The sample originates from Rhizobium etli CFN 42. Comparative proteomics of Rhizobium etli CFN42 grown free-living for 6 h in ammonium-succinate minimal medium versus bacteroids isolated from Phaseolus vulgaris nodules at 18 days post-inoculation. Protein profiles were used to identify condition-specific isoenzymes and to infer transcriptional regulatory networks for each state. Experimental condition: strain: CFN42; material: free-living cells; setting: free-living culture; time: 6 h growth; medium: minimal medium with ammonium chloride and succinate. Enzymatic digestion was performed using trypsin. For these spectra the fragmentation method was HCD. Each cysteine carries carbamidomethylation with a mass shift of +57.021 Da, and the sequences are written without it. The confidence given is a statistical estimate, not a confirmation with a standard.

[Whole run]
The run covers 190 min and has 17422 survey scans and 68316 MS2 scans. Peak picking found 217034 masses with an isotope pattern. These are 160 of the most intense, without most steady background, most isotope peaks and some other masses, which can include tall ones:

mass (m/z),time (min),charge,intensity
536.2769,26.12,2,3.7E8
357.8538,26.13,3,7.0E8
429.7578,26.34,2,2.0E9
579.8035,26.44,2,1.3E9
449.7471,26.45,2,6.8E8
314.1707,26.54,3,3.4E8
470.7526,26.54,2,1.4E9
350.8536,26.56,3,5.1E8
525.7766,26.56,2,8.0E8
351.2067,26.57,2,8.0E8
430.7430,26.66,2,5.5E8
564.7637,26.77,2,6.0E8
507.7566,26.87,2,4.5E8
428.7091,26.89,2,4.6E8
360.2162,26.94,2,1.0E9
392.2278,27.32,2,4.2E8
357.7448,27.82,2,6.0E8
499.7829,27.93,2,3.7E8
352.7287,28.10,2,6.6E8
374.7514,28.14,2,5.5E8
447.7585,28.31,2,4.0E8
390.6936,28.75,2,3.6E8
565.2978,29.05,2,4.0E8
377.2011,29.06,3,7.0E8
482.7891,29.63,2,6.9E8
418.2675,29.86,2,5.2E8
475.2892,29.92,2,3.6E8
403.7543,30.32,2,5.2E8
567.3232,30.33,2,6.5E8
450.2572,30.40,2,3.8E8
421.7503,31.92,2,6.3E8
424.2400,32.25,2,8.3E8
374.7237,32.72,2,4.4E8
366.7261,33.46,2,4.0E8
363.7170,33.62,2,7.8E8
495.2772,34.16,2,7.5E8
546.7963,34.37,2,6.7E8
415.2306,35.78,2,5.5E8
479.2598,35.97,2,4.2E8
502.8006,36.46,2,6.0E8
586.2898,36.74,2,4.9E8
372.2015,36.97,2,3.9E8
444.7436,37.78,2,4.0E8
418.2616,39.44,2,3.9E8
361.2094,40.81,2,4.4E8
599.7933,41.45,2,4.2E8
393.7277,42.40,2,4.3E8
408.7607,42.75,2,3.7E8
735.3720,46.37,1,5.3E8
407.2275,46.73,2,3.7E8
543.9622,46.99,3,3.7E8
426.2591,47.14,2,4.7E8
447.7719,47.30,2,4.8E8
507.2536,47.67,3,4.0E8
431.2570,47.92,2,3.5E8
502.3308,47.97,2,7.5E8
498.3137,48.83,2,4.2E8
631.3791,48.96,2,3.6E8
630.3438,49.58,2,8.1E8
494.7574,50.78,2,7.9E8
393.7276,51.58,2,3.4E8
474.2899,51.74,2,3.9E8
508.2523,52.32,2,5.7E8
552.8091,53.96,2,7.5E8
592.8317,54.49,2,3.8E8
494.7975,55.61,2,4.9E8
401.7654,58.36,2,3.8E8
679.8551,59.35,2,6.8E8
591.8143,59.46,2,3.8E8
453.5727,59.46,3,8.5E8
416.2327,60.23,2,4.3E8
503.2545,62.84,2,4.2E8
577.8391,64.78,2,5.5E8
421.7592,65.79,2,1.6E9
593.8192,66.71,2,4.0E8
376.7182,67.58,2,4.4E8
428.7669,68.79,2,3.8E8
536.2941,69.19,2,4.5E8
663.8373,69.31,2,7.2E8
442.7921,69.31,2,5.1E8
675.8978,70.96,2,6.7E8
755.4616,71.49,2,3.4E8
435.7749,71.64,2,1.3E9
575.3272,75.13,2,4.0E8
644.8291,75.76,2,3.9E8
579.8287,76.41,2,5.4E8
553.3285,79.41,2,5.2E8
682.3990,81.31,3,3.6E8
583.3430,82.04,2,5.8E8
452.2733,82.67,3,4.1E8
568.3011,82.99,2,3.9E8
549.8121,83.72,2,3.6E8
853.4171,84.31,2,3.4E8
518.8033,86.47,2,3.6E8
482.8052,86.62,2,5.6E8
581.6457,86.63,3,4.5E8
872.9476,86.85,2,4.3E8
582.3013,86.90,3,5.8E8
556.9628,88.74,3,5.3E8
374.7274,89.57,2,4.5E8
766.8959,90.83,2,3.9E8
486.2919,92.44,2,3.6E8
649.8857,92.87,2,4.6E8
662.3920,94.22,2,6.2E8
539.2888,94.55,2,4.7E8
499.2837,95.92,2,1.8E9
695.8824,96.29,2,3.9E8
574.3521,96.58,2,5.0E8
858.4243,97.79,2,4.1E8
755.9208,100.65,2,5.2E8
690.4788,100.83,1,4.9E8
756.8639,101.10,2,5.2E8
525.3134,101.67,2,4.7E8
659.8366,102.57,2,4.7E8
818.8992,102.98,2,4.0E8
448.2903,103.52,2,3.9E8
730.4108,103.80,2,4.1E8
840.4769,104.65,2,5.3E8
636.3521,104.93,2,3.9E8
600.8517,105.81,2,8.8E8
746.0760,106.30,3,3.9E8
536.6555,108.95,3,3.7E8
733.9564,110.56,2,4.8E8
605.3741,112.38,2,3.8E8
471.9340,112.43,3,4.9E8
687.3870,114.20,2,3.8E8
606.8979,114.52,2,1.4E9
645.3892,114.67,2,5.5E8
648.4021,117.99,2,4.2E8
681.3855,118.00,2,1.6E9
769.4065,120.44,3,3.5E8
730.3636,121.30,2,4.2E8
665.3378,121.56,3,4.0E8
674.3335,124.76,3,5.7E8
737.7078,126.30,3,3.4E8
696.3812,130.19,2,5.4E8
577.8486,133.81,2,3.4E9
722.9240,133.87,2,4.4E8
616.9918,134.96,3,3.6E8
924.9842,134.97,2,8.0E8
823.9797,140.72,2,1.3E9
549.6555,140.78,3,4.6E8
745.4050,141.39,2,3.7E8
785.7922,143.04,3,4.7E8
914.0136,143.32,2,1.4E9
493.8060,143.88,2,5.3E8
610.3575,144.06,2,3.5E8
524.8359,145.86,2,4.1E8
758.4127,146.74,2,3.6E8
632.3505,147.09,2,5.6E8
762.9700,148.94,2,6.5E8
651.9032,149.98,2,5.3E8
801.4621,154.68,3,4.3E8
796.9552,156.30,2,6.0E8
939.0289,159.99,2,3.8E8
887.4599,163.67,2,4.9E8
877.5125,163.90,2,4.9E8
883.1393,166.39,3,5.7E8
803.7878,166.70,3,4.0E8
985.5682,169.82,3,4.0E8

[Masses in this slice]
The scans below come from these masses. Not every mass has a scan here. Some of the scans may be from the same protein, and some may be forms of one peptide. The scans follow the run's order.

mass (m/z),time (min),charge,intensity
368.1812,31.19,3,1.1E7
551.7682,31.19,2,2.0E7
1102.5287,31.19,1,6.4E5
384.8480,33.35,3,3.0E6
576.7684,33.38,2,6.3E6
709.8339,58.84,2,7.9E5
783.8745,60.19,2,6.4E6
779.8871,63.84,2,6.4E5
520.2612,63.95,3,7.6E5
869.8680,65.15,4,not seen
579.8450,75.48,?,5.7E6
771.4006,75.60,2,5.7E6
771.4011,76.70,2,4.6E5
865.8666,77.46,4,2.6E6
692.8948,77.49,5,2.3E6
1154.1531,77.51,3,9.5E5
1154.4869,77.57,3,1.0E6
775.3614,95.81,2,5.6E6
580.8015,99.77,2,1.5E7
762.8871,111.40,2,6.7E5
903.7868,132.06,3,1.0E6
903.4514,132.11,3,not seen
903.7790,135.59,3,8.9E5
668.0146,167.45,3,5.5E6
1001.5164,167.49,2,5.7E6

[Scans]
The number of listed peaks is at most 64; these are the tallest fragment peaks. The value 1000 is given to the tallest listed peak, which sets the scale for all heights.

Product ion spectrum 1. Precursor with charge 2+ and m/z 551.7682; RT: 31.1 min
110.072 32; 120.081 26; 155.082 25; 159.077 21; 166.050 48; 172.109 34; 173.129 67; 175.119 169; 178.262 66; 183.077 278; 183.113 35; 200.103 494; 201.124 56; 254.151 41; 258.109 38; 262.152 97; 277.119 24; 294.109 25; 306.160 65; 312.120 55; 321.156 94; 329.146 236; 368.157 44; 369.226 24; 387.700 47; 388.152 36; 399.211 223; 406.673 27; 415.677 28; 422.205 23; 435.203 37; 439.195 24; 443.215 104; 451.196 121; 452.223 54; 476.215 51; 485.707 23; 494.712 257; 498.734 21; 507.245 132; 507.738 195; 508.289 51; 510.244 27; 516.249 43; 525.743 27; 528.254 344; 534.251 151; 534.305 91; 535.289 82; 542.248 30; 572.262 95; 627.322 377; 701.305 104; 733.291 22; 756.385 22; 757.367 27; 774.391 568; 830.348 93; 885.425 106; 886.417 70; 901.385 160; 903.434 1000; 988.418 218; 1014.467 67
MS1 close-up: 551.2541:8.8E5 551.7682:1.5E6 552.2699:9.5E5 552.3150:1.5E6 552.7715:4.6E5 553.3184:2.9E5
What each peak is: immonium H (110.072) | immonium F (120.081) | a2 (172.109) | y1 (175.119) | b2-NH3 (183.077) | b2 (200.103) | QE internal (258.109) | y2 (262.152) | EF internal (277.119) | b3-NH3 (312.120) | b3 (329.146) | y6^2 (387.700) | y3 (399.211) | y7-H2O^2 (443.215) | y7^2 (452.223) | b4 (476.215) | y8-H2O^2 (507.245) | y8-NH3^2 (507.738) | y4-H2O (510.244) | y8^2 (516.249) | y4 (528.254) | y5 (627.322) | y6-H2O (756.385) | y6-NH3 (757.367) | y6 (774.391) | y7-H2O (885.425) | y7 (903.434) | y8-NH3 (1014.467)
First choice: AQEFVEHSR
How sure: 99%
Source protein: Hypothetical conserved protein (RHE_CH03343, Q2K4Y0)

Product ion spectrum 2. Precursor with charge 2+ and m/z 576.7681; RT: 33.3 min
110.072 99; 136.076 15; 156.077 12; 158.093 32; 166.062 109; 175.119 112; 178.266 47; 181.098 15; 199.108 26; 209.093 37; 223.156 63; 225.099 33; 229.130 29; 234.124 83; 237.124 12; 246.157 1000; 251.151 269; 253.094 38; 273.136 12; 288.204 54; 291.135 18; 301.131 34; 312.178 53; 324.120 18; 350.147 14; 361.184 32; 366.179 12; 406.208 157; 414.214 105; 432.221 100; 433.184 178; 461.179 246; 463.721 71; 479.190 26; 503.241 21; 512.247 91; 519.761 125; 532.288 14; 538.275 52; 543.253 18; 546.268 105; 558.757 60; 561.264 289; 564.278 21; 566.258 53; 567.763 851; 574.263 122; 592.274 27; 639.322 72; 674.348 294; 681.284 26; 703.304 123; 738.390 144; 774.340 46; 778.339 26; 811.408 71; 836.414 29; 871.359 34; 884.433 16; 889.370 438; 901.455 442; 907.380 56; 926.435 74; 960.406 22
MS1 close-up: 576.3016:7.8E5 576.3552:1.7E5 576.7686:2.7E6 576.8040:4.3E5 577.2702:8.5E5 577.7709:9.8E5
What each peak is: immonium H (110.072) | y1-NH3 (158.093) | y1 (175.119) | a2 (199.108) | b2-H2O (209.093) | DH-CO internal (225.099) | y2-NH3 (229.130) | y2 (246.157) | DH internal (253.094) | b3-H2O (324.120) | PDH internal (350.147) | y3 (361.184) | DHL internal (366.179) | y7^2 (406.208) | y4-H2O (414.214) | y4 (432.221) | b4-H2O (461.179) | y8^2 (463.721) | b4 (479.190) | y9-H2O^2 (503.241) | y9^2 (512.247) | y5-H2O (543.253) | y5 (561.264) | a5 (564.278) | prec-H2O^2 (567.763) | b5-H2O (574.263) | b5 (592.274) | y6 (674.348) | b6-H2O (703.304) | b7-H2O (774.340) | y7 (811.408) | b8-H2O (889.370) | b8 (907.380) | y8 (926.435) | b9-H2O (960.406)
First choice: EPDHLEADAR
How sure: 99%
Source protein: Hypothetical conserved protein (RHE_CH03343, Q2K4Y0)
Further peaks fit a co-eluting peptide: IHYVTPEHR, 2+, precursor 576.30. Ions: b2 (251.151) | y2 (312.178) | y4 (538.275) | y5 (639.322) | y6 (738.390) | y7 (901.455)

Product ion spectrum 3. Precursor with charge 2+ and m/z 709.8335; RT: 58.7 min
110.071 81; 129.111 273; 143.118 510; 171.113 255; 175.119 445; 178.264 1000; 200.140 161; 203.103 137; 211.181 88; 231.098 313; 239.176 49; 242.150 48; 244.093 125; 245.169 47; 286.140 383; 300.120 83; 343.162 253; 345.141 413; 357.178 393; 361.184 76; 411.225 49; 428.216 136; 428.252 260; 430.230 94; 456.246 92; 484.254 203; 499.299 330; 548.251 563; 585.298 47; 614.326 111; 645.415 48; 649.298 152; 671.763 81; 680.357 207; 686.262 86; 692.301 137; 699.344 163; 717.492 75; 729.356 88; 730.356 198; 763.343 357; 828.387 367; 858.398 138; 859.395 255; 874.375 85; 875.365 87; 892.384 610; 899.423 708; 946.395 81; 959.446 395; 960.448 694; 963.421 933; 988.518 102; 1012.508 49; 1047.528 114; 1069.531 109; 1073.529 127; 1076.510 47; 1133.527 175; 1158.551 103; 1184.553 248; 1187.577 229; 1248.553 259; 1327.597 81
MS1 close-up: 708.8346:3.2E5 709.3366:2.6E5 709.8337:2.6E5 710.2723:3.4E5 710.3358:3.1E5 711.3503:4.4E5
What each peak is: a2 (143.118) | b2 (171.113) | y1 (175.119) | GLA internal (242.150) | b3 (286.140) | b4 (343.162) | ENT internal (345.141) | DGLA internal (357.178) | LAEN internal (428.216) | a5 (428.252) | b5 (456.246) | y4-CH4SO (484.254) | y4 (548.251) | y5-CH4SO (585.298) | y5 (649.298) | y6-CH4SO (699.344) | y6 (763.343) | y7-CH4SO (828.387) | y7-H2O (874.375) | y7-NH3 (875.365) | y7 (892.384) | y8-CH4SO (899.423) | y8-NH3 (946.395) | y8 (963.421) | y9-CH4SO (1012.508) | y10-CH4SO (1069.531) | y9 (1076.510) | y10 (1133.527) | y11-CH4SO (1184.553) | y11 (1248.553)
First choice: AVDGLAENTPEM(+15.99)R
How sure: 99%
Source protein: Hypothetical conserved protein (RHE_CH03343, Q2K4Y0)

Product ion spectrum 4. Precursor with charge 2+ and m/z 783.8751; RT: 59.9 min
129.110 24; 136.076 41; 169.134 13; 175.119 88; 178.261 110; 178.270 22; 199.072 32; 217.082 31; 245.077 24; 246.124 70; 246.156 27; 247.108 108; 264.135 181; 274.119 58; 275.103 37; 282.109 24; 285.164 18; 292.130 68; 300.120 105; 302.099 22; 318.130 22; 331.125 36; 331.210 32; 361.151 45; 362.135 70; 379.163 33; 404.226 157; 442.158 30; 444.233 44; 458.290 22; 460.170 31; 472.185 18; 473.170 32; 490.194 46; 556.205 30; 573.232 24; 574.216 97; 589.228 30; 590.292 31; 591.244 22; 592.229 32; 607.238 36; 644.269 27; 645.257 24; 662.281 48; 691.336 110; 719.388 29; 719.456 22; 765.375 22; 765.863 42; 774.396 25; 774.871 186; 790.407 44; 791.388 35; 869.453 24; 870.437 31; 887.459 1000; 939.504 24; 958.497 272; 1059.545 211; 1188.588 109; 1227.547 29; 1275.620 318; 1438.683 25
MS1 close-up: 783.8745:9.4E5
What each peak is: immonium Y (136.076) | y1 (175.119) | SE-H2O internal (199.072) | SE internal (217.082) | y2 (246.156) | a2 (264.135) | b2-H2O (274.119) | b2-NH3 (275.103) | b2 (292.130) | SET-H2O internal (300.120) | SET internal (318.130) | b3-H2O (361.151) | b3-NH3 (362.135) | b3 (379.163) | y4 (404.226) | y9^2 (444.233) | b4-H2O (490.194) | y6 (590.292) | b5-H2O (591.244) | b5-NH3 (592.229) | b6-H2O (662.281) | y7 (691.336) | prec-H2O^2 (774.871) | y8 (790.407) | y9-H2O (869.453) | y9-NH3 (870.437) | y9 (887.459) | y10 (958.497) | y11 (1059.545) | y12 (1188.588) | y13 (1275.620) | y14 (1438.683)
First choice: QYSETAPVTADASAR
How sure: 99%
Source protein: Hypothetical conserved protein (RHE_CH03343, Q2K4Y0)

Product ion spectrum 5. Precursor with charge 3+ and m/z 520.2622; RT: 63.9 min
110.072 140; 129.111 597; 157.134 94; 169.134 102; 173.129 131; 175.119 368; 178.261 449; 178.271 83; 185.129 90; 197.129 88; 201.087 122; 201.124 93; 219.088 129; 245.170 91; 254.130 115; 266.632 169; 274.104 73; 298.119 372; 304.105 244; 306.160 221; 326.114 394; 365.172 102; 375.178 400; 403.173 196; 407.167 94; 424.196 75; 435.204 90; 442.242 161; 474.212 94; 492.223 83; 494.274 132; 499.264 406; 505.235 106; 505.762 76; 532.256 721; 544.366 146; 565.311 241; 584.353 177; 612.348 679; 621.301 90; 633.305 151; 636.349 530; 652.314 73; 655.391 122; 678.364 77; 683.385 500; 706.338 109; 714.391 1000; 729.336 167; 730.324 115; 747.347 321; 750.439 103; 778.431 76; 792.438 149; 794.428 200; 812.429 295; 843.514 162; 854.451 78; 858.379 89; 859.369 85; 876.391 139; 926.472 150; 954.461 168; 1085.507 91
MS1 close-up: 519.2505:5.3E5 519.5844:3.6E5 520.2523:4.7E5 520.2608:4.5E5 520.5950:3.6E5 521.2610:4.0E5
What each peak is: y1 (175.119) | y4^2 (266.632) | y2 (306.160) | y6-H2O^2 (365.172) | y3 (435.204) | b4 (442.242) | b5 (499.264) | y4 (532.256) | a6 (584.353) | b6 (612.348) | y5 (633.305) | a7 (655.391) | b7 (683.385) | y6-H2O (729.336) | y6-NH3 (730.324) | y6 (747.347) | b8 (812.429) | y7-H2O (858.379) | y7-NH3 (859.369) | y7 (876.391) | b9 (926.472)
First choice: RAVDGLAENTPEMR
How sure: 99%
Source protein: Hypothetical conserved protein (RHE_CH03343, Q2K4Y0)

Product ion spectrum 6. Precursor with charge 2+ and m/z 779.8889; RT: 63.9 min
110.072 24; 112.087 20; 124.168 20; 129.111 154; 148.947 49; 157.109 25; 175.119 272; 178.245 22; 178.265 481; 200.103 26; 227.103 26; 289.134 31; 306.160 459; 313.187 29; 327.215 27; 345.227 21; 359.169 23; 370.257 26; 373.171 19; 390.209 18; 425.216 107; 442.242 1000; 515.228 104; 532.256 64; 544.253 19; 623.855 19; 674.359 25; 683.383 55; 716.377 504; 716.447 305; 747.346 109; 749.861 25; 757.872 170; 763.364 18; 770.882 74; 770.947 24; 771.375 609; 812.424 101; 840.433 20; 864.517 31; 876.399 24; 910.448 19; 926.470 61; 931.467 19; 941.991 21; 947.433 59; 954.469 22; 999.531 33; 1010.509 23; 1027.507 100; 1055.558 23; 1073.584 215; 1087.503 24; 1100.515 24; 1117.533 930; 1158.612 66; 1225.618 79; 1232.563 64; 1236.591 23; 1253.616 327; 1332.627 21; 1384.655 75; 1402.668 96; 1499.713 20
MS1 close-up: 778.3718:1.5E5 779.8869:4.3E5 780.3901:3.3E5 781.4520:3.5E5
The same neutral mass as scan 5, at another charge and at about the same time. The peaks in common include that scan's b7, b8, b9, y1, y2, y4, y6 and y7.
What each peak is: immonium R-NH3 (112.087) | y1-H2O (157.109) | y1 (175.119) | PE internal (227.103) | y2-NH3 (289.134) | y2 (306.160) | b3 (327.215) | b4-NH3 (425.216) | b4 (442.242) | y4-NH3 (515.228) | y4 (532.256) | b7 (683.383) | y6 (747.346) | prec-H2O^2 (770.882) | prec-NH3^2 (771.375) | b8 (812.424) | y7 (876.399) | b9 (926.470) | y8 (947.433) | y10-NH3 (1100.515) | y10 (1117.533) | a12 (1225.618) | y11 (1232.563) | b12-NH3 (1236.591) | b12 (1253.616) | b13 (1384.655) | y13 (1402.668)
First choice: RAVDGLAENTPEMR
How sure: 99%
Source protein: Hypothetical conserved protein (RHE_CH03343, Q2K4Y0)

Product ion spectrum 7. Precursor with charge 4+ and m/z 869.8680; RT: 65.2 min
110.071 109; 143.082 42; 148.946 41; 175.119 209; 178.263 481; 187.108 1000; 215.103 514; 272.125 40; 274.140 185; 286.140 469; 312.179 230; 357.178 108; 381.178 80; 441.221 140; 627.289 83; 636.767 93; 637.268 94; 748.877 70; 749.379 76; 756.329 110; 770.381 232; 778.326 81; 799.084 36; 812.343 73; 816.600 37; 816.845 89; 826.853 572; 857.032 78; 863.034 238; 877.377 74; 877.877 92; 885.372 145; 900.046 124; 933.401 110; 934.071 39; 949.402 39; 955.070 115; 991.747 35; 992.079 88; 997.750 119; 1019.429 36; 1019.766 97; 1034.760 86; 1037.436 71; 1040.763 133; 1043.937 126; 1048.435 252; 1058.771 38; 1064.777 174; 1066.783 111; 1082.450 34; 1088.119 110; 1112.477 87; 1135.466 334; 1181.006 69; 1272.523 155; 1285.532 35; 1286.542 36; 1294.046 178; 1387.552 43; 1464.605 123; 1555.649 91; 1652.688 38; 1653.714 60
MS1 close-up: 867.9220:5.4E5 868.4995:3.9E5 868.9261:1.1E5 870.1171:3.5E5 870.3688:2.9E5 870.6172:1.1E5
What each peak is: immonium H (110.071) | AA internal (143.082) | y1 (175.119) | a2 (187.108) | b2 (215.103) | AAE internal (272.125) | b3 (286.140) | y2 (312.179) | b4 (357.178) | PPAD internal (381.178) | y3 (441.221) | y5 (627.289) | y10^2 (636.767) | y10^2+i (637.268) | y6 (756.329) | y13^2 (778.326) | y14^2 (826.853) | y22^3 (863.034) | y15^2 (877.377) | y15^2+i (877.877) | y7 (885.372) | y25^3 (997.750) | y26^3 (1040.763) | y18^2 (1043.937) | y8 (1048.435) | y28^3 (1088.119) | y19^2 (1112.477) | y9 (1135.466) | y20^2 (1181.006) | y10 (1272.523) | y22-NH3^2 (1285.532) | y22^2 (1294.046) | y11 (1387.552) | y13 (1555.649) | y14 (1652.688)
First choice: DVAAEEM(+15.99)QPEHHGFETPPADHSYEEADEHR
How sure: 99%
Source protein: Hypothetical conserved protein (RHE_CH03343, Q2K4Y0)

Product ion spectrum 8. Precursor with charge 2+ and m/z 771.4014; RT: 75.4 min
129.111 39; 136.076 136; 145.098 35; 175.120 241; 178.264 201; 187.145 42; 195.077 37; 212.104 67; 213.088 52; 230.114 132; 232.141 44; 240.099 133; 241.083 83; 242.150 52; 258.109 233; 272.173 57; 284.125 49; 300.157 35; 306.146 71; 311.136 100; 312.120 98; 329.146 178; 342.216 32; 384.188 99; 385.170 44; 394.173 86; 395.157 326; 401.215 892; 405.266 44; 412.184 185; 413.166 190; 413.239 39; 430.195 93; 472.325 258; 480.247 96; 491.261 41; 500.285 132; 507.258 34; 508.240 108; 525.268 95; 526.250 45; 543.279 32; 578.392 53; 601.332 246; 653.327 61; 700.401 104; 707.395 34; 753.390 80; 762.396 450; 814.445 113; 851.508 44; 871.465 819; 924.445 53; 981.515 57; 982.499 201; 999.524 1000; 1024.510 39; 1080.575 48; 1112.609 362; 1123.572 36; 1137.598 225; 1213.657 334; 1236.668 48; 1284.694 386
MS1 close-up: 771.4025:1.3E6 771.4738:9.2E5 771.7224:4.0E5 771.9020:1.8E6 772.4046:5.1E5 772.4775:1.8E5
What each peak is: y1 (175.120) | a2 (230.114) | b2-H2O (240.099) | b2-NH3 (241.083) | IQ internal (242.150) | b2 (258.109) | b3-H2O (311.136) | b3-NH3 (312.120) | b3 (329.146) | y3-NH3 (384.188) | y3 (401.215) | b4-H2O (412.184) | b4-NH3 (413.166) | b4 (430.195) | y9-H2O^2 (491.261) | y4 (500.285) | b5-H2O (525.268) | b5-NH3 (526.250) | b5 (543.279) | y5 (601.332) | b6-H2O (653.327) | y6 (700.401) | prec-H2O^2 (762.396) | y7 (814.445) | y8 (871.465) | b9-NH3 (924.445) | y9-H2O (981.515) | y9-NH3 (982.499) | y9 (999.524) | b10-H2O (1024.510) | y10 (1112.609) | b11-H2O (1123.572) | y11 (1213.657) | y12 (1284.694)
First choice: QEATIQGNVTVPER
How sure: 99%
Source protein: Hypothetical conserved protein (RHE_CH03343, Q2K4Y0)

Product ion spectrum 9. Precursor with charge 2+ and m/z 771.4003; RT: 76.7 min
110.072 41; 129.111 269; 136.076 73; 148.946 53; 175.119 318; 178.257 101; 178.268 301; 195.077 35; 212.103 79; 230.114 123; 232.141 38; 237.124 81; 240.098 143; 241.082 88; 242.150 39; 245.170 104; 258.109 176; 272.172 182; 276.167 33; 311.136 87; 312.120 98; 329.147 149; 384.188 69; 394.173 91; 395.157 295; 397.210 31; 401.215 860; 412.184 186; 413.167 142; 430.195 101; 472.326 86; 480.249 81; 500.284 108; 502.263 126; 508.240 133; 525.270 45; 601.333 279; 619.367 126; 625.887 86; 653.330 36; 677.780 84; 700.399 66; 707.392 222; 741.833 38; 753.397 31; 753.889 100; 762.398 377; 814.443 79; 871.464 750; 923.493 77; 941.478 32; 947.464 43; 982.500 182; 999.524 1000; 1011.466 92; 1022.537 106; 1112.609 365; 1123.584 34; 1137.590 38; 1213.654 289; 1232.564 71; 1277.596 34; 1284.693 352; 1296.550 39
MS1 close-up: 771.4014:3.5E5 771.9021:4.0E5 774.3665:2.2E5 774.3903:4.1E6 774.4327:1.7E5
The same precursor as scan 8. Shared peaks include scan 8's y5, y6, y7, y8, y9, y10, y11 and y12.
What each peak is: y1 (175.119) | a2 (230.114) | b2-H2O (240.098) | b2-NH3 (241.082) | IQ internal (242.150) | b2 (258.109) | b3-H2O (311.136) | b3-NH3 (312.120) | b3 (329.147) | y3-NH3 (384.188) | y3 (401.215) | b4-H2O (412.184) | b4-NH3 (413.167) | b4 (430.195) | y4 (500.284) | b5-H2O (525.270) | y5 (601.333) | b6-H2O (653.330) | y6 (700.399) | prec-H2O^2 (762.398) | y7 (814.443) | y8 (871.464) | b9 (941.478) | y9-NH3 (982.500) | y9 (999.524) | y10 (1112.609) | b11-H2O (1123.584) | y11 (1213.654) | y12 (1284.693)
First choice: QEATIQGNVTVPER
How sure: 99%
Source protein: Hypothetical conserved protein (RHE_CH03343, Q2K4Y0)

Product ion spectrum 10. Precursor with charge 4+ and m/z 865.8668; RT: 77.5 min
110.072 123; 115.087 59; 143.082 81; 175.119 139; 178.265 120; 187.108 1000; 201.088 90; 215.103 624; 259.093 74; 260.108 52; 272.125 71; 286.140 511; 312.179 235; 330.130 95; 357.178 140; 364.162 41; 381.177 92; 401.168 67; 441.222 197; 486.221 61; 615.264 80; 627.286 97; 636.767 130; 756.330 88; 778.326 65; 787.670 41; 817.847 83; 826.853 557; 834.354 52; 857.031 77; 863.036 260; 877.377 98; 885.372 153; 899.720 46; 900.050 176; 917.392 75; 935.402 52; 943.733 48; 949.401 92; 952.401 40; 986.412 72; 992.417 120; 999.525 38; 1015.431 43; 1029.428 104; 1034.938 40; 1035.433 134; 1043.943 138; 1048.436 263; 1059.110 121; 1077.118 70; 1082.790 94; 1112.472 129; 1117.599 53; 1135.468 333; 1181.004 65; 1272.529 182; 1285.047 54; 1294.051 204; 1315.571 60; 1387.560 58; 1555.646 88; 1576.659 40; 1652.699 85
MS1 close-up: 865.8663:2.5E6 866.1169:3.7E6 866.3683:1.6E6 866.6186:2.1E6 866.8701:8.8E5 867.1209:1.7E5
Against scan 7, the neutral mass is about 16.00 Da lighter. The peaks in common include that scan's y14, y14^2, y15^2, y18^2, y19^2, y20^2, y22^2 and y22^3. Moved by the same mass, divided by the ion's charge: scan 7's y25^3 to 992.417, y26^3 to 1035.433, y28^3 to 1082.790.
What each peak is: immonium H (110.072) | AA-CO internal (115.087) | AA internal (143.082) | y1 (175.119) | a2 (187.108) | AE internal (201.088) | b2 (215.103) | EE internal (259.093) | MQ internal (260.108) | AAE internal (272.125) | b3 (286.140) | y2 (312.179) | AEE internal (330.130) | b4 (357.178) | PEH internal (364.162) | PPAD internal (381.177) | AAEE internal (401.168) | y3 (441.222) | b5 (486.221) | b6 (615.264) | y5 (627.286) | y10^2 (636.767) | y6 (756.330) | y13^2 (778.326) | y20^3 (787.670) | y14-H2O^2 (817.847) | y14^2 (826.853) | y22^3 (863.036) | y15^2 (877.377) | y7 (885.372) | y24^3 (949.401) | y25^3 (992.417) | y17^2 (1015.431) | y18-H2O^2 (1034.938) | y26^3 (1035.433) | y18^2 (1043.943) | y8 (1048.436) | y27^3 (1059.110) | y28^3 (1082.790) | y19^2 (1112.472) | y9 (1135.468) | y20^2 (1181.004) | y10 (1272.529) | y22-H2O^2 (1285.047) | y22^2 (1294.051) | y11 (1387.560) | y13 (1555.646) | y14 (1652.699)
First choice: DVAAEEMQPEHHGFETPPADHSYEEADEHR
How sure: 99%
Source protein: Hypothetical conserved protein (RHE_CH03343, Q2K4Y0)

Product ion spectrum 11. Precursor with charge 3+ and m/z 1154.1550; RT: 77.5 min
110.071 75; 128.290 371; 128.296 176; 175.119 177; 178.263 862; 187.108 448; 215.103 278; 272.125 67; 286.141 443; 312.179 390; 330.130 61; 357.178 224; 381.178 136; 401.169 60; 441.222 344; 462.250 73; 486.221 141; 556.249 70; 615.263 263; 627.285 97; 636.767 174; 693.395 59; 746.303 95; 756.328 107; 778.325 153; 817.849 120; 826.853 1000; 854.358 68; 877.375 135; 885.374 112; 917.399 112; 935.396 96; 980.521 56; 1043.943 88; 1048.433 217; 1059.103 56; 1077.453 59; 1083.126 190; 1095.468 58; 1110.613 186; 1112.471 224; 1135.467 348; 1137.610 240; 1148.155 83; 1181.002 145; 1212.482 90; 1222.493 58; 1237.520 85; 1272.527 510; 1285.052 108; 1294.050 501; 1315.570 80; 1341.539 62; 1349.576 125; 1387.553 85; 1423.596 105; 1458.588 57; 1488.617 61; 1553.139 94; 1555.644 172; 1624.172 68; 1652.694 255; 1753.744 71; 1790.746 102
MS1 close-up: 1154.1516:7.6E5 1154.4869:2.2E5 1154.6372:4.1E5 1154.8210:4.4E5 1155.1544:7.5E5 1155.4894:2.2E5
The same neutral mass as scan 10, in a different charge state and at about the same time. Recurring here: that scan's y14, y14^2, y15^2, y18^2, y19^2, y20^2, y22^2 and y27^3.
What each peak is: immonium H (110.071) | y1 (175.119) | a2 (187.108) | b2 (215.103) | AAE internal (272.125) | b3 (286.141) | y2 (312.179) | AEE internal (330.130) | b4 (357.178) | PPAD internal (381.178) | AAEE internal (401.169) | y3 (441.222) | b5 (486.221) | y4 (556.249) | b6 (615.263) | y5 (627.285) | y10^2 (636.767) | b7 (746.303) | y6 (756.328) | y13^2 (778.325) | y14-H2O^2 (817.849) | y14^2 (826.853) | b15^2 (854.358) | y15^2 (877.375) | y7 (885.374) | y18^2 (1043.943) | y8 (1048.433) | y27^3 (1059.103) | y19^2 (1112.471) | y9 (1135.467) | prec-H2O^3 (1148.155) | y20^2 (1181.002) | b11 (1237.520) | y10 (1272.527) | y22-H2O^2 (1285.052) | y22^2 (1294.050) | y23-NH3^2 (1349.576) | y11 (1387.553) | y24^2 (1423.596) | y12 (1458.588) | y13 (1555.644) | y14 (1652.694) | y15 (1753.744) | b16-H2O (1790.746)
First choice: DVAAEEMQPEHHGFETPPADHSYEEADEHR
How sure: 99%
Source protein: Hypothetical conserved protein (RHE_CH03343, Q2K4Y0)

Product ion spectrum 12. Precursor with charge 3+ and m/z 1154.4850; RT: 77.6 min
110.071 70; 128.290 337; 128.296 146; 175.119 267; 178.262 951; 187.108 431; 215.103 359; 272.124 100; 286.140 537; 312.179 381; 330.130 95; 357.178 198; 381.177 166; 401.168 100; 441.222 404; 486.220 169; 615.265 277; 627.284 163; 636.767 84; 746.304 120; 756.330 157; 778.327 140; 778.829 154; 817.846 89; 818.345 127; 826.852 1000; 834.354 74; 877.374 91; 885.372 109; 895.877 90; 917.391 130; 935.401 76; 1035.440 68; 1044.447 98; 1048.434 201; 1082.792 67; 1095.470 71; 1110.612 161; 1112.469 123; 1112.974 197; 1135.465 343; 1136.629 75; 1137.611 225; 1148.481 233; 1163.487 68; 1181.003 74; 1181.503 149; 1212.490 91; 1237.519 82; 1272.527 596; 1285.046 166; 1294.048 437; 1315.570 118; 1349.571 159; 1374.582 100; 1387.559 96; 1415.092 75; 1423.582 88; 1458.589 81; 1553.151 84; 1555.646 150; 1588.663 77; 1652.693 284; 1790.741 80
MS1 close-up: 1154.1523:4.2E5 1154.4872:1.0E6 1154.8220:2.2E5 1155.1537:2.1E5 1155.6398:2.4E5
What each peak is: immonium H (110.071) | y1 (175.119) | a2 (187.108) | b2 (215.103) | AAE internal (272.124) | b3 (286.140) | y2 (312.179) | AEE internal (330.130) | b4 (357.178) | PPAD internal (381.177) | AAEE internal (401.168) | y3 (441.222) | b5 (486.220) | b6 (615.265) | y5 (627.284) | y10^2 (636.767) | b7 (746.304) | y6 (756.330) | y13^2 (778.327) | y13^2+i (778.829) | y14-H2O^2 (817.846) | y14-NH3^2 (818.345) | y14^2 (826.852) | y15^2 (877.374) | y7 (885.372) | b16-H2O^2 (895.877) | y8 (1048.434) | y28^3 (1082.792) | y19^2 (1112.469) | y19^2+i (1112.974) | y9 (1135.465) | prec-NH3^3 (1148.481) | b21^2 (1163.487) | y20^2 (1181.003) | y20^2+i (1181.503) | b11 (1237.519) | y10 (1272.527) | y22-H2O^2 (1285.046) | y22^2 (1294.048) | y23-NH3^2 (1349.571) | b12 (1374.582) | y11 (1387.559) | y24-NH3^2 (1415.092) | y12 (1458.589) | y13 (1555.646) | y14 (1652.693) | b16-H2O (1790.741)
First choice: DVAAEEMQPEHHGFETPPADHSYEEADEHR via the M+1 peak
How sure: 99%
Source protein: Hypothetical conserved protein (RHE_CH03343, Q2K4Y0)

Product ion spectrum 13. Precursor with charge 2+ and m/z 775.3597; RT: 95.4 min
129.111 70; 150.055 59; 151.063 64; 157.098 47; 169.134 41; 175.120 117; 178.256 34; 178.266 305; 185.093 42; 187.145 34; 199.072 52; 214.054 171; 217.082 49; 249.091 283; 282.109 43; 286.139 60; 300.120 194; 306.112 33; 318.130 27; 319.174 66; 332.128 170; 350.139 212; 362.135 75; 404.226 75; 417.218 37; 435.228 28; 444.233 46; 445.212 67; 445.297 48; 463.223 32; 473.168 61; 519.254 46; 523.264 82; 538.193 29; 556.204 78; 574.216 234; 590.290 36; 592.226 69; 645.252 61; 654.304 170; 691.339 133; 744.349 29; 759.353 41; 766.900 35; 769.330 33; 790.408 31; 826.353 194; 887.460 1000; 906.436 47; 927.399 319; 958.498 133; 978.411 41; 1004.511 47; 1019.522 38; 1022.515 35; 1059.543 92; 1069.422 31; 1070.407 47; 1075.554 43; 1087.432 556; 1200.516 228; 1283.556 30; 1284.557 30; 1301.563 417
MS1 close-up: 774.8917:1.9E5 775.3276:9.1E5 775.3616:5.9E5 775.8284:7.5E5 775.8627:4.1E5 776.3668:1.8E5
Compared with scan 4, the neutral mass is about 17.03 Da lighter. Shared peaks include that scan's y4, y6, y7, y8, y9, y9^2, y10 and y11. Moved by the same mass: scan 4's b3 to 362.135.
What each peak is: y1 (175.120) | SET-H2O internal (300.120) | SET internal (318.130) | b3 (362.135) | y4 (404.226) | y9-H2O^2 (435.228) | y9^2 (444.233) | b4-H2O (473.168) | y5 (519.254) | b5-H2O (574.216) | y6 (590.290) | b5 (592.226) | b6-H2O (645.252) | y7 (691.339) | y8 (790.408) | y9 (887.460) | y10 (958.498) | y11 (1059.543) | b12-NH3 (1200.516)
First choice: (-17.03)-QYSETAPVTADASAR
How sure: 99%
Source protein: Hypothetical conserved protein (RHE_CH03343, Q2K4Y0)
Further peaks fit a co-eluting peptide: TM(+15.99)TLCTGDMGFGSR, 2+, precursor 775.33. Ions: b2 (249.091) | y3 (319.174) | b3 (350.139) | b4 (463.223) | y5 (523.264) | y6 (654.304) | y7 (769.330) | y8 (826.353) | y9 (927.399) | y10 (1087.432) | y12 (1301.563)

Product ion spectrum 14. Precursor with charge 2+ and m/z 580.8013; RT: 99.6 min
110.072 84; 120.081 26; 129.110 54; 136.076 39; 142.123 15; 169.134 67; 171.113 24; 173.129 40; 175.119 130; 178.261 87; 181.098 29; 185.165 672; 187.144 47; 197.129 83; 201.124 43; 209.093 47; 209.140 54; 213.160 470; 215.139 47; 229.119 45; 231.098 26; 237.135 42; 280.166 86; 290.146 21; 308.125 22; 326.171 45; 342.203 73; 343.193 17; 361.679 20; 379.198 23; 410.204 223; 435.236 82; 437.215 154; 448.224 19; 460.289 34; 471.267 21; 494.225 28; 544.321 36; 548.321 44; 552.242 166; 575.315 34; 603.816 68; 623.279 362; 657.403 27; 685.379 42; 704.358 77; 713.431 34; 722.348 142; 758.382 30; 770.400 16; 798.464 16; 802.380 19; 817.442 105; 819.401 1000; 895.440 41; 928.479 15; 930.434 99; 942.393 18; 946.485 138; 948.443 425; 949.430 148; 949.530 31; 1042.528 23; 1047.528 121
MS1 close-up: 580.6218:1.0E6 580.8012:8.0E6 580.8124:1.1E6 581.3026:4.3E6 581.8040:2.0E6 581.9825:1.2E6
What each peak is: immonium F (120.081) | PV-CO internal (169.134) | VA internal (171.113) | y1 (175.119) | a2 (185.165) | PV internal (197.129) | VE-CO internal (201.124) | b2 (213.160) | VE internal (229.119) | y2 (290.146) | VEP internal (326.171) | b3 (342.203) | y6^2 (361.679) | y7^2 (410.204) | y3 (437.215) | y4 (552.242) | y5 (623.279) | y6 (722.348) | y7-NH3 (802.380) | y7 (819.401) | y8-H2O (930.434) | y8 (948.443)
First choice: LVEPVADFDR
How sure: 99%
Source protein: Hypothetical conserved protein (RHE_CH03343, Q2K4Y0)

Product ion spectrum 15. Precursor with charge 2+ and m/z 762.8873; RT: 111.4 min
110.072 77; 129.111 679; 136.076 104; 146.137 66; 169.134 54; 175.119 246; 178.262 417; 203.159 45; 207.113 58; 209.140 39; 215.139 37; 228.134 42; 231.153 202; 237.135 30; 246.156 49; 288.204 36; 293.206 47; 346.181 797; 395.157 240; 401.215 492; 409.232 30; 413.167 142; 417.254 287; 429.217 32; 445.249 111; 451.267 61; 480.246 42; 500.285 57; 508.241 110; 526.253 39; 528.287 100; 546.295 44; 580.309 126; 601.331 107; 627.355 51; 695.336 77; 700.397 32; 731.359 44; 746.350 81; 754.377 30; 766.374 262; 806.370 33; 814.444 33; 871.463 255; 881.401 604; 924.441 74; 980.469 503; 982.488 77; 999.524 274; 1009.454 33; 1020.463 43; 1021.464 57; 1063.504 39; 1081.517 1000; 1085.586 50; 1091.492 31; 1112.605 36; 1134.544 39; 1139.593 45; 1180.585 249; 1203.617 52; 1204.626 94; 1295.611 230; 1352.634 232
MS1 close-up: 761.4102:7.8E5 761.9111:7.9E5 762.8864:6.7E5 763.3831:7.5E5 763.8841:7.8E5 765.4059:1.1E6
Against scan 9, this peptide measures about 17.03 Da lighter. Recurring here: that scan's y3, y4, y5, y6, y7, y8, y9 and y10. Shifted by that mass: that scan's b4 to 413.167, b9 to 924.441.
What each peak is: y1 (175.119) | b4-H2O (395.157) | y3 (401.215) | b4 (413.167) | y4 (500.285) | b5-H2O (508.241) | b5 (526.253) | y5 (601.331) | y6 (700.397) | prec-NH3^2 (754.377) | y7 (814.444) | y8 (871.463) | b9 (924.441) | y9-NH3 (982.488) | y9 (999.524) | y10 (1112.605)
First choice: (-17.03)-QEATIQGNVTVPER
How sure: 99%
Source protein: Hypothetical conserved protein (RHE_CH03343, Q2K4Y0)

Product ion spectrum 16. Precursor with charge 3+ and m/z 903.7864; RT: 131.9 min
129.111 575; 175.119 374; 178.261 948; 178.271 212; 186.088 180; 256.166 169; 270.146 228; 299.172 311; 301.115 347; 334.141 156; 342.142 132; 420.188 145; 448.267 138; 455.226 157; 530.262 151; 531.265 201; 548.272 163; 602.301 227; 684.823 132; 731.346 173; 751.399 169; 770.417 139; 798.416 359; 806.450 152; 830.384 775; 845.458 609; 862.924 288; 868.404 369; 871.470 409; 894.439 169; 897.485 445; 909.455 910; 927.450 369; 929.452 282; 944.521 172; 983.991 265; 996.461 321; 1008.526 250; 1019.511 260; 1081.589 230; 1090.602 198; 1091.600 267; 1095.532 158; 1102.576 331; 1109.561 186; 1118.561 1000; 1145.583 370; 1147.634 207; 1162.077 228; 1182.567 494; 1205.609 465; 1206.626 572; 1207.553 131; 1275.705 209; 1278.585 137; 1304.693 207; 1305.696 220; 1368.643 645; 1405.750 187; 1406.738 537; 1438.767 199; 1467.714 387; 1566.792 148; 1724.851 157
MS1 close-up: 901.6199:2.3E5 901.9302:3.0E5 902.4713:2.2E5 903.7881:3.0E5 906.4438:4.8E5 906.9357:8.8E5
What each peak is: y1 (175.119) | PTA internal (270.146) | b3 (299.172) | b5-H2O (455.226) | y5 (531.265) | y10^2 (548.272) | y6 (602.301) | y12^2 (684.823) | y7 (731.346) | y16^2 (862.924) | y8 (868.404) | y17^2 (927.450) | y18^2 (983.991) | y9 (996.461) | y19^2 (1019.511) | y10 (1095.532) | y21^2 (1118.561) | y22^2 (1162.077) | y11 (1182.567) | y12 (1368.643) | y13 (1467.714) | y14 (1566.792) | y16 (1724.851)
First choice: IGQSSPTAIEGTVVWSVQHEAGQNGR via the M+1 peak
How sure: 99%
Source protein: Hypothetical conserved protein (RHE_CH03343, Q2K4Y0)

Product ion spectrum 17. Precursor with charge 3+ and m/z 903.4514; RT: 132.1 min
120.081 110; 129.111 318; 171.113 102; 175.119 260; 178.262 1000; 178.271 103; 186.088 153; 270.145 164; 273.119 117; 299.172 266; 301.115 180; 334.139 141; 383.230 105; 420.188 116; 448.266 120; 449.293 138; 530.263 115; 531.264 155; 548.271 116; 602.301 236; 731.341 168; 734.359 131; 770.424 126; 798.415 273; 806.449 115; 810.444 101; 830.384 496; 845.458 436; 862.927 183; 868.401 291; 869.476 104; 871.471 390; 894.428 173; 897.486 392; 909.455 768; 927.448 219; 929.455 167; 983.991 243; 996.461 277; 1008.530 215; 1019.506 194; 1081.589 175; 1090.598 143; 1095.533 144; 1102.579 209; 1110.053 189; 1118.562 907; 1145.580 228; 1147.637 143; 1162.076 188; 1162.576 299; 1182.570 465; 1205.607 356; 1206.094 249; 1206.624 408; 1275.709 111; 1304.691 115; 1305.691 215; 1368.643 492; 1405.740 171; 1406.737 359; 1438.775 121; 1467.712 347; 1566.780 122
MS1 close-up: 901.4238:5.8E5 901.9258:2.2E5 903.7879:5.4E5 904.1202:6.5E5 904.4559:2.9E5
What each peak is: b2 (171.113) | y1 (175.119) | PTA internal (270.145) | GQS internal (273.119) | b3 (299.172) | PTAI internal (383.230) | y5 (531.264) | y10^2 (548.271) | y6 (602.301) | y7 (731.341) | y13^2 (734.359) | y16^2 (862.927) | y8 (868.401) | y17^2 (927.448) | y18^2 (983.991) | y9 (996.461) | y19^2 (1019.506) | y10 (1095.533) | y21-NH3^2 (1110.053) | y21^2 (1118.562) | y22^2 (1162.076) | y22^2+i (1162.576) | y11 (1182.570) | y12 (1368.643) | y13 (1467.712) | y14 (1566.780)
First choice: IGQSSPTAIEGTVVWSVQHEAGQNGR
How sure: 99%
Source protein: Hypothetical conserved protein (RHE_CH03343, Q2K4Y0)

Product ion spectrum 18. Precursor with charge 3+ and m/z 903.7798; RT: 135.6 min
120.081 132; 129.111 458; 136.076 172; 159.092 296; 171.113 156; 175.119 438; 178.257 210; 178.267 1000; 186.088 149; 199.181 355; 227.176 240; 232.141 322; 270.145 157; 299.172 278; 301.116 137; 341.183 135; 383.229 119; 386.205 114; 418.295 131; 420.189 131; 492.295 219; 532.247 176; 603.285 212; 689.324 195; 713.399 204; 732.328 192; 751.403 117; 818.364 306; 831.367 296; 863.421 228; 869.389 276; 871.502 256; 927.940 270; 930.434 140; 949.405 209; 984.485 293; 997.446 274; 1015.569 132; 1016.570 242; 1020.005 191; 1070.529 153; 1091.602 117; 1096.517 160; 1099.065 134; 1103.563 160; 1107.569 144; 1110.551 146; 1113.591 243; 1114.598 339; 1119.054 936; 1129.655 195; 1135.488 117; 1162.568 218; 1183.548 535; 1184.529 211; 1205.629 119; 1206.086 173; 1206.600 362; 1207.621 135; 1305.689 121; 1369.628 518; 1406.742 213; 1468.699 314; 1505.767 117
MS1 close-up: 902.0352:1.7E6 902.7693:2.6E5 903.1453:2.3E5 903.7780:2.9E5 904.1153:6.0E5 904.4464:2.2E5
Relative to scan 17, the neutral mass is about 0.99 Da heavier. The peaks in common include that scan's b2, b3 and y1. Shifted by that mass: that scan's y5 to 532.247, y6 to 603.285, y7 to 732.328, y8 to 869.389, y9 to 997.446.
What each peak is: immonium W (159.092) | b2 (171.113) | y1 (175.119) | GQ internal (186.088) | y2 (232.141) | PTA internal (270.145) | b3 (299.172) | GQN(+0.98) internal (301.116) | PTAI internal (383.229) | b4 (386.205) | y5 (532.247) | y6 (603.285) | y7 (732.328) | y16^2 (863.421) | y8 (869.389) | y17^2 (927.940) | y9 (997.446) | y19^2 (1020.005) | y20^2 (1070.529) | y10 (1096.517) | y21-NH3^2 (1110.551) | y21^2 (1119.054) | y22^2 (1162.568) | y11 (1183.548) | y23^2 (1206.086) | y12 (1369.628) | y13 (1468.699)
First choice: IGQSSPTAIEGTVVWSVQHEAGQN(+0.98)GR
How sure: 90%
Next best: IGQSSPTAIEGTVVWSVQHEAGQ(+0.98)NGR (prob. 5%)
Source protein: Hypothetical conserved protein (RHE_CH03343, Q2K4Y0)

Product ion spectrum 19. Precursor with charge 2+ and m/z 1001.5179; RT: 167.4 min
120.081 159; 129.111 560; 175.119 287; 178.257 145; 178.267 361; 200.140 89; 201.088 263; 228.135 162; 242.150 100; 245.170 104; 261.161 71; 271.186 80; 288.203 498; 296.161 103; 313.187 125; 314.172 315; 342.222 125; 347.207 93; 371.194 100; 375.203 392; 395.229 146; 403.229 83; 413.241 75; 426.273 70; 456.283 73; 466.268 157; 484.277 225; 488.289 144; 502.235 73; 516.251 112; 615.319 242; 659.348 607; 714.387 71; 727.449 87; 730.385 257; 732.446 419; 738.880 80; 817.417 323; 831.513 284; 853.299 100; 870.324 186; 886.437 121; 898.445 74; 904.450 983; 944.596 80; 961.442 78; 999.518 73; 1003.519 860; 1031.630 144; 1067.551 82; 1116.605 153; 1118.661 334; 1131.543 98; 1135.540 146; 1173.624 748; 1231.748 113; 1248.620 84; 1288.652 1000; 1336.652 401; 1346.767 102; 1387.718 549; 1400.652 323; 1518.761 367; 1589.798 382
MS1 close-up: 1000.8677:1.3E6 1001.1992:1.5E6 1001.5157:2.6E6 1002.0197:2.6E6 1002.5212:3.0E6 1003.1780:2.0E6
What each peak is: y1 (175.119) | b2 (201.088) | b3-H2O (296.161) | b3 (314.172) | y3 (347.207) | b4-H2O (395.229) | b4 (413.241) | a5 (456.283) | b5-H2O (466.268) | b5 (484.277) | b6 (615.319) | y6 (659.348) | b7 (714.387) | y7 (730.385) | y8 (817.417) | b9 (886.437) | y9 (904.450) | b10 (999.518) | y10 (1003.519) | y11 (1116.605) | y12 (1173.624) | y13 (1288.652) | y14 (1387.718) | y15 (1518.761) | y16 (1589.798)
First choice: EALVAMVDGLVSSAPSQATR
How sure: 99%
Source protein: Hypothetical conserved protein (RHE_CH03343, Q2K4Y0)

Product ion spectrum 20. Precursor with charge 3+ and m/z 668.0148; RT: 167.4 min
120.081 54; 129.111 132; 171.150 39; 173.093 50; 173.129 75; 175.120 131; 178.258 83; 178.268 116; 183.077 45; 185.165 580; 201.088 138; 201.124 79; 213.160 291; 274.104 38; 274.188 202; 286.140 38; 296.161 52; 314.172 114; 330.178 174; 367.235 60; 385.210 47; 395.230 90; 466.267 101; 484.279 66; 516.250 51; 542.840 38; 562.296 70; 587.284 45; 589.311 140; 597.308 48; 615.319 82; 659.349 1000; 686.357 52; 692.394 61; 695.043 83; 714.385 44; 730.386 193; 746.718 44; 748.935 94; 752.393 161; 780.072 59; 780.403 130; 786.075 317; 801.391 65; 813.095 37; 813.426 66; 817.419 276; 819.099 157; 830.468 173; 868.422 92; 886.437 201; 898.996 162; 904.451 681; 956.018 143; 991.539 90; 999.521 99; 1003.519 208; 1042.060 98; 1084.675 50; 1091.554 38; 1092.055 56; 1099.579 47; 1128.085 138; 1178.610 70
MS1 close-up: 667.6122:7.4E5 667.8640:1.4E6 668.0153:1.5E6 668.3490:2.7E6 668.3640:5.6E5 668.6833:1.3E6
Same neutral mass as scan 19, at another charge and at about the same time. The peaks in common include scan 19's b9, b10, y1, y6, y7, y8, y9 and y10.
What each peak is: a2 (173.093) | y1 (175.120) | b2-H2O (183.077) | LV-CO internal (185.165) | b2 (201.088) | LV internal (213.160) | DGL internal (286.140) | b3-H2O (296.161) | b3 (314.172) | y6^2 (330.178) | VDGL internal (385.210) | b4-H2O (395.230) | b5-H2O (466.267) | b5 (484.279) | y5 (562.296) | b6-H2O (597.308) | b6 (615.319) | y6 (659.349) | b7 (714.385) | y7 (730.386) | y8 (817.419) | b9-H2O (868.422) | b9 (886.437) | y9 (904.451) | b10 (999.521) | y10 (1003.519) | y11-NH3 (1099.579)
First choice: EALVAMVDGLVSSAPSQATR
How sure: 99%
Source protein: Hypothetical conserved protein (RHE_CH03343, Q2K4Y0)

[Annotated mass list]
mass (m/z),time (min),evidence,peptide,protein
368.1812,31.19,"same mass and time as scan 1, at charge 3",AQEFVEHSR,Hypothetical conserved protein (Q2K4Y0)
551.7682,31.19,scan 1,AQEFVEHSR,Hypothetical conserved protein (Q2K4Y0)
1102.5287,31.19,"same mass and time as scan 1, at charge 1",AQEFVEHSR,Hypothetical conserved protein (Q2K4Y0)
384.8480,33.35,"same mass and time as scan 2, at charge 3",EPDHLEADAR,Hypothetical conserved protein (Q2K4Y0)
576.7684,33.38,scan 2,EPDHLEADAR,Hypothetical conserved protein (Q2K4Y0)
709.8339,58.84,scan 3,AVDGLAENTPEM(+15.99)R,Hypothetical conserved protein (Q2K4Y0)
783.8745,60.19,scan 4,QYSETAPVTADASAR,Hypothetical conserved protein (Q2K4Y0)
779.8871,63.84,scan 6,RAVDGLAENTPEMR,Hypothetical conserved protein (Q2K4Y0)
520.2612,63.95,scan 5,RAVDGLAENTPEMR,Hypothetical conserved protein (Q2K4Y0)
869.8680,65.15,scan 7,DVAAEEM(+15.99)QPEHHGFETPPADHSYEEADEHR,Hypothetical conserved protein (Q2K4Y0)
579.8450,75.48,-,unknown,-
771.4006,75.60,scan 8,QEATIQGNVTVPER,Hypothetical conserved protein (Q2K4Y0)
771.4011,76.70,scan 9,QEATIQGNVTVPER,Hypothetical conserved protein (Q2K4Y0)
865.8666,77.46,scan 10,DVAAEEMQPEHHGFETPPADHSYEEADEHR,Hypothetical conserved protein (Q2K4Y0)
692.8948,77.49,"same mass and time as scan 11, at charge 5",DVAAEEMQPEHHGFETPPADHSYEEADEHR,Hypothetical conserved protein (Q2K4Y0)
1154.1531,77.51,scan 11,DVAAEEMQPEHHGFETPPADHSYEEADEHR,Hypothetical conserved protein (Q2K4Y0)
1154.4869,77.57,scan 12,DVAAEEMQPEHHGFETPPADHSYEEADEHR via the M+1 peak,Hypothetical conserved protein (Q2K4Y0)
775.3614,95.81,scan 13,(-17.03)-QYSETAPVTADASAR,Hypothetical conserved protein (Q2K4Y0)
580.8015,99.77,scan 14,LVEPVADFDR,Hypothetical conserved protein (Q2K4Y0)
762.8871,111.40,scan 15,(-17.03)-QEATIQGNVTVPER,Hypothetical conserved protein (Q2K4Y0)
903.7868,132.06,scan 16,IGQSSPTAIEGTVVWSVQHEAGQNGR via the M+1 peak,Hypothetical conserved protein (Q2K4Y0)
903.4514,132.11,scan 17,IGQSSPTAIEGTVVWSVQHEAGQNGR,Hypothetical conserved protein (Q2K4Y0)
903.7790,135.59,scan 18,IGQSSPTAIEGTVVWSVQHEAGQN(+0.98)GR (site uncertain),Hypothetical conserved protein (Q2K4Y0)
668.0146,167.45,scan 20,EALVAMVDGLVSSAPSQATR,Hypothetical conserved protein (Q2K4Y0)
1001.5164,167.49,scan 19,EALVAMVDGLVSSAPSQATR,Hypothetical conserved protein (Q2K4Y0)

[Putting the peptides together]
- Scans 1, 2, 3, 4, 5, 6, 7, 8, 9, 10, 11, 12, 13, 14, 15, 16, 17, 18, 19 and 20: 10 peptides of Hypothetical conserved protein (RHE_CH03343, Q2K4Y0). These scans cover residues 10-23, 125-134, 190-219, 269-287, 329-343, 497-516 and 654-693 of its 828 residues.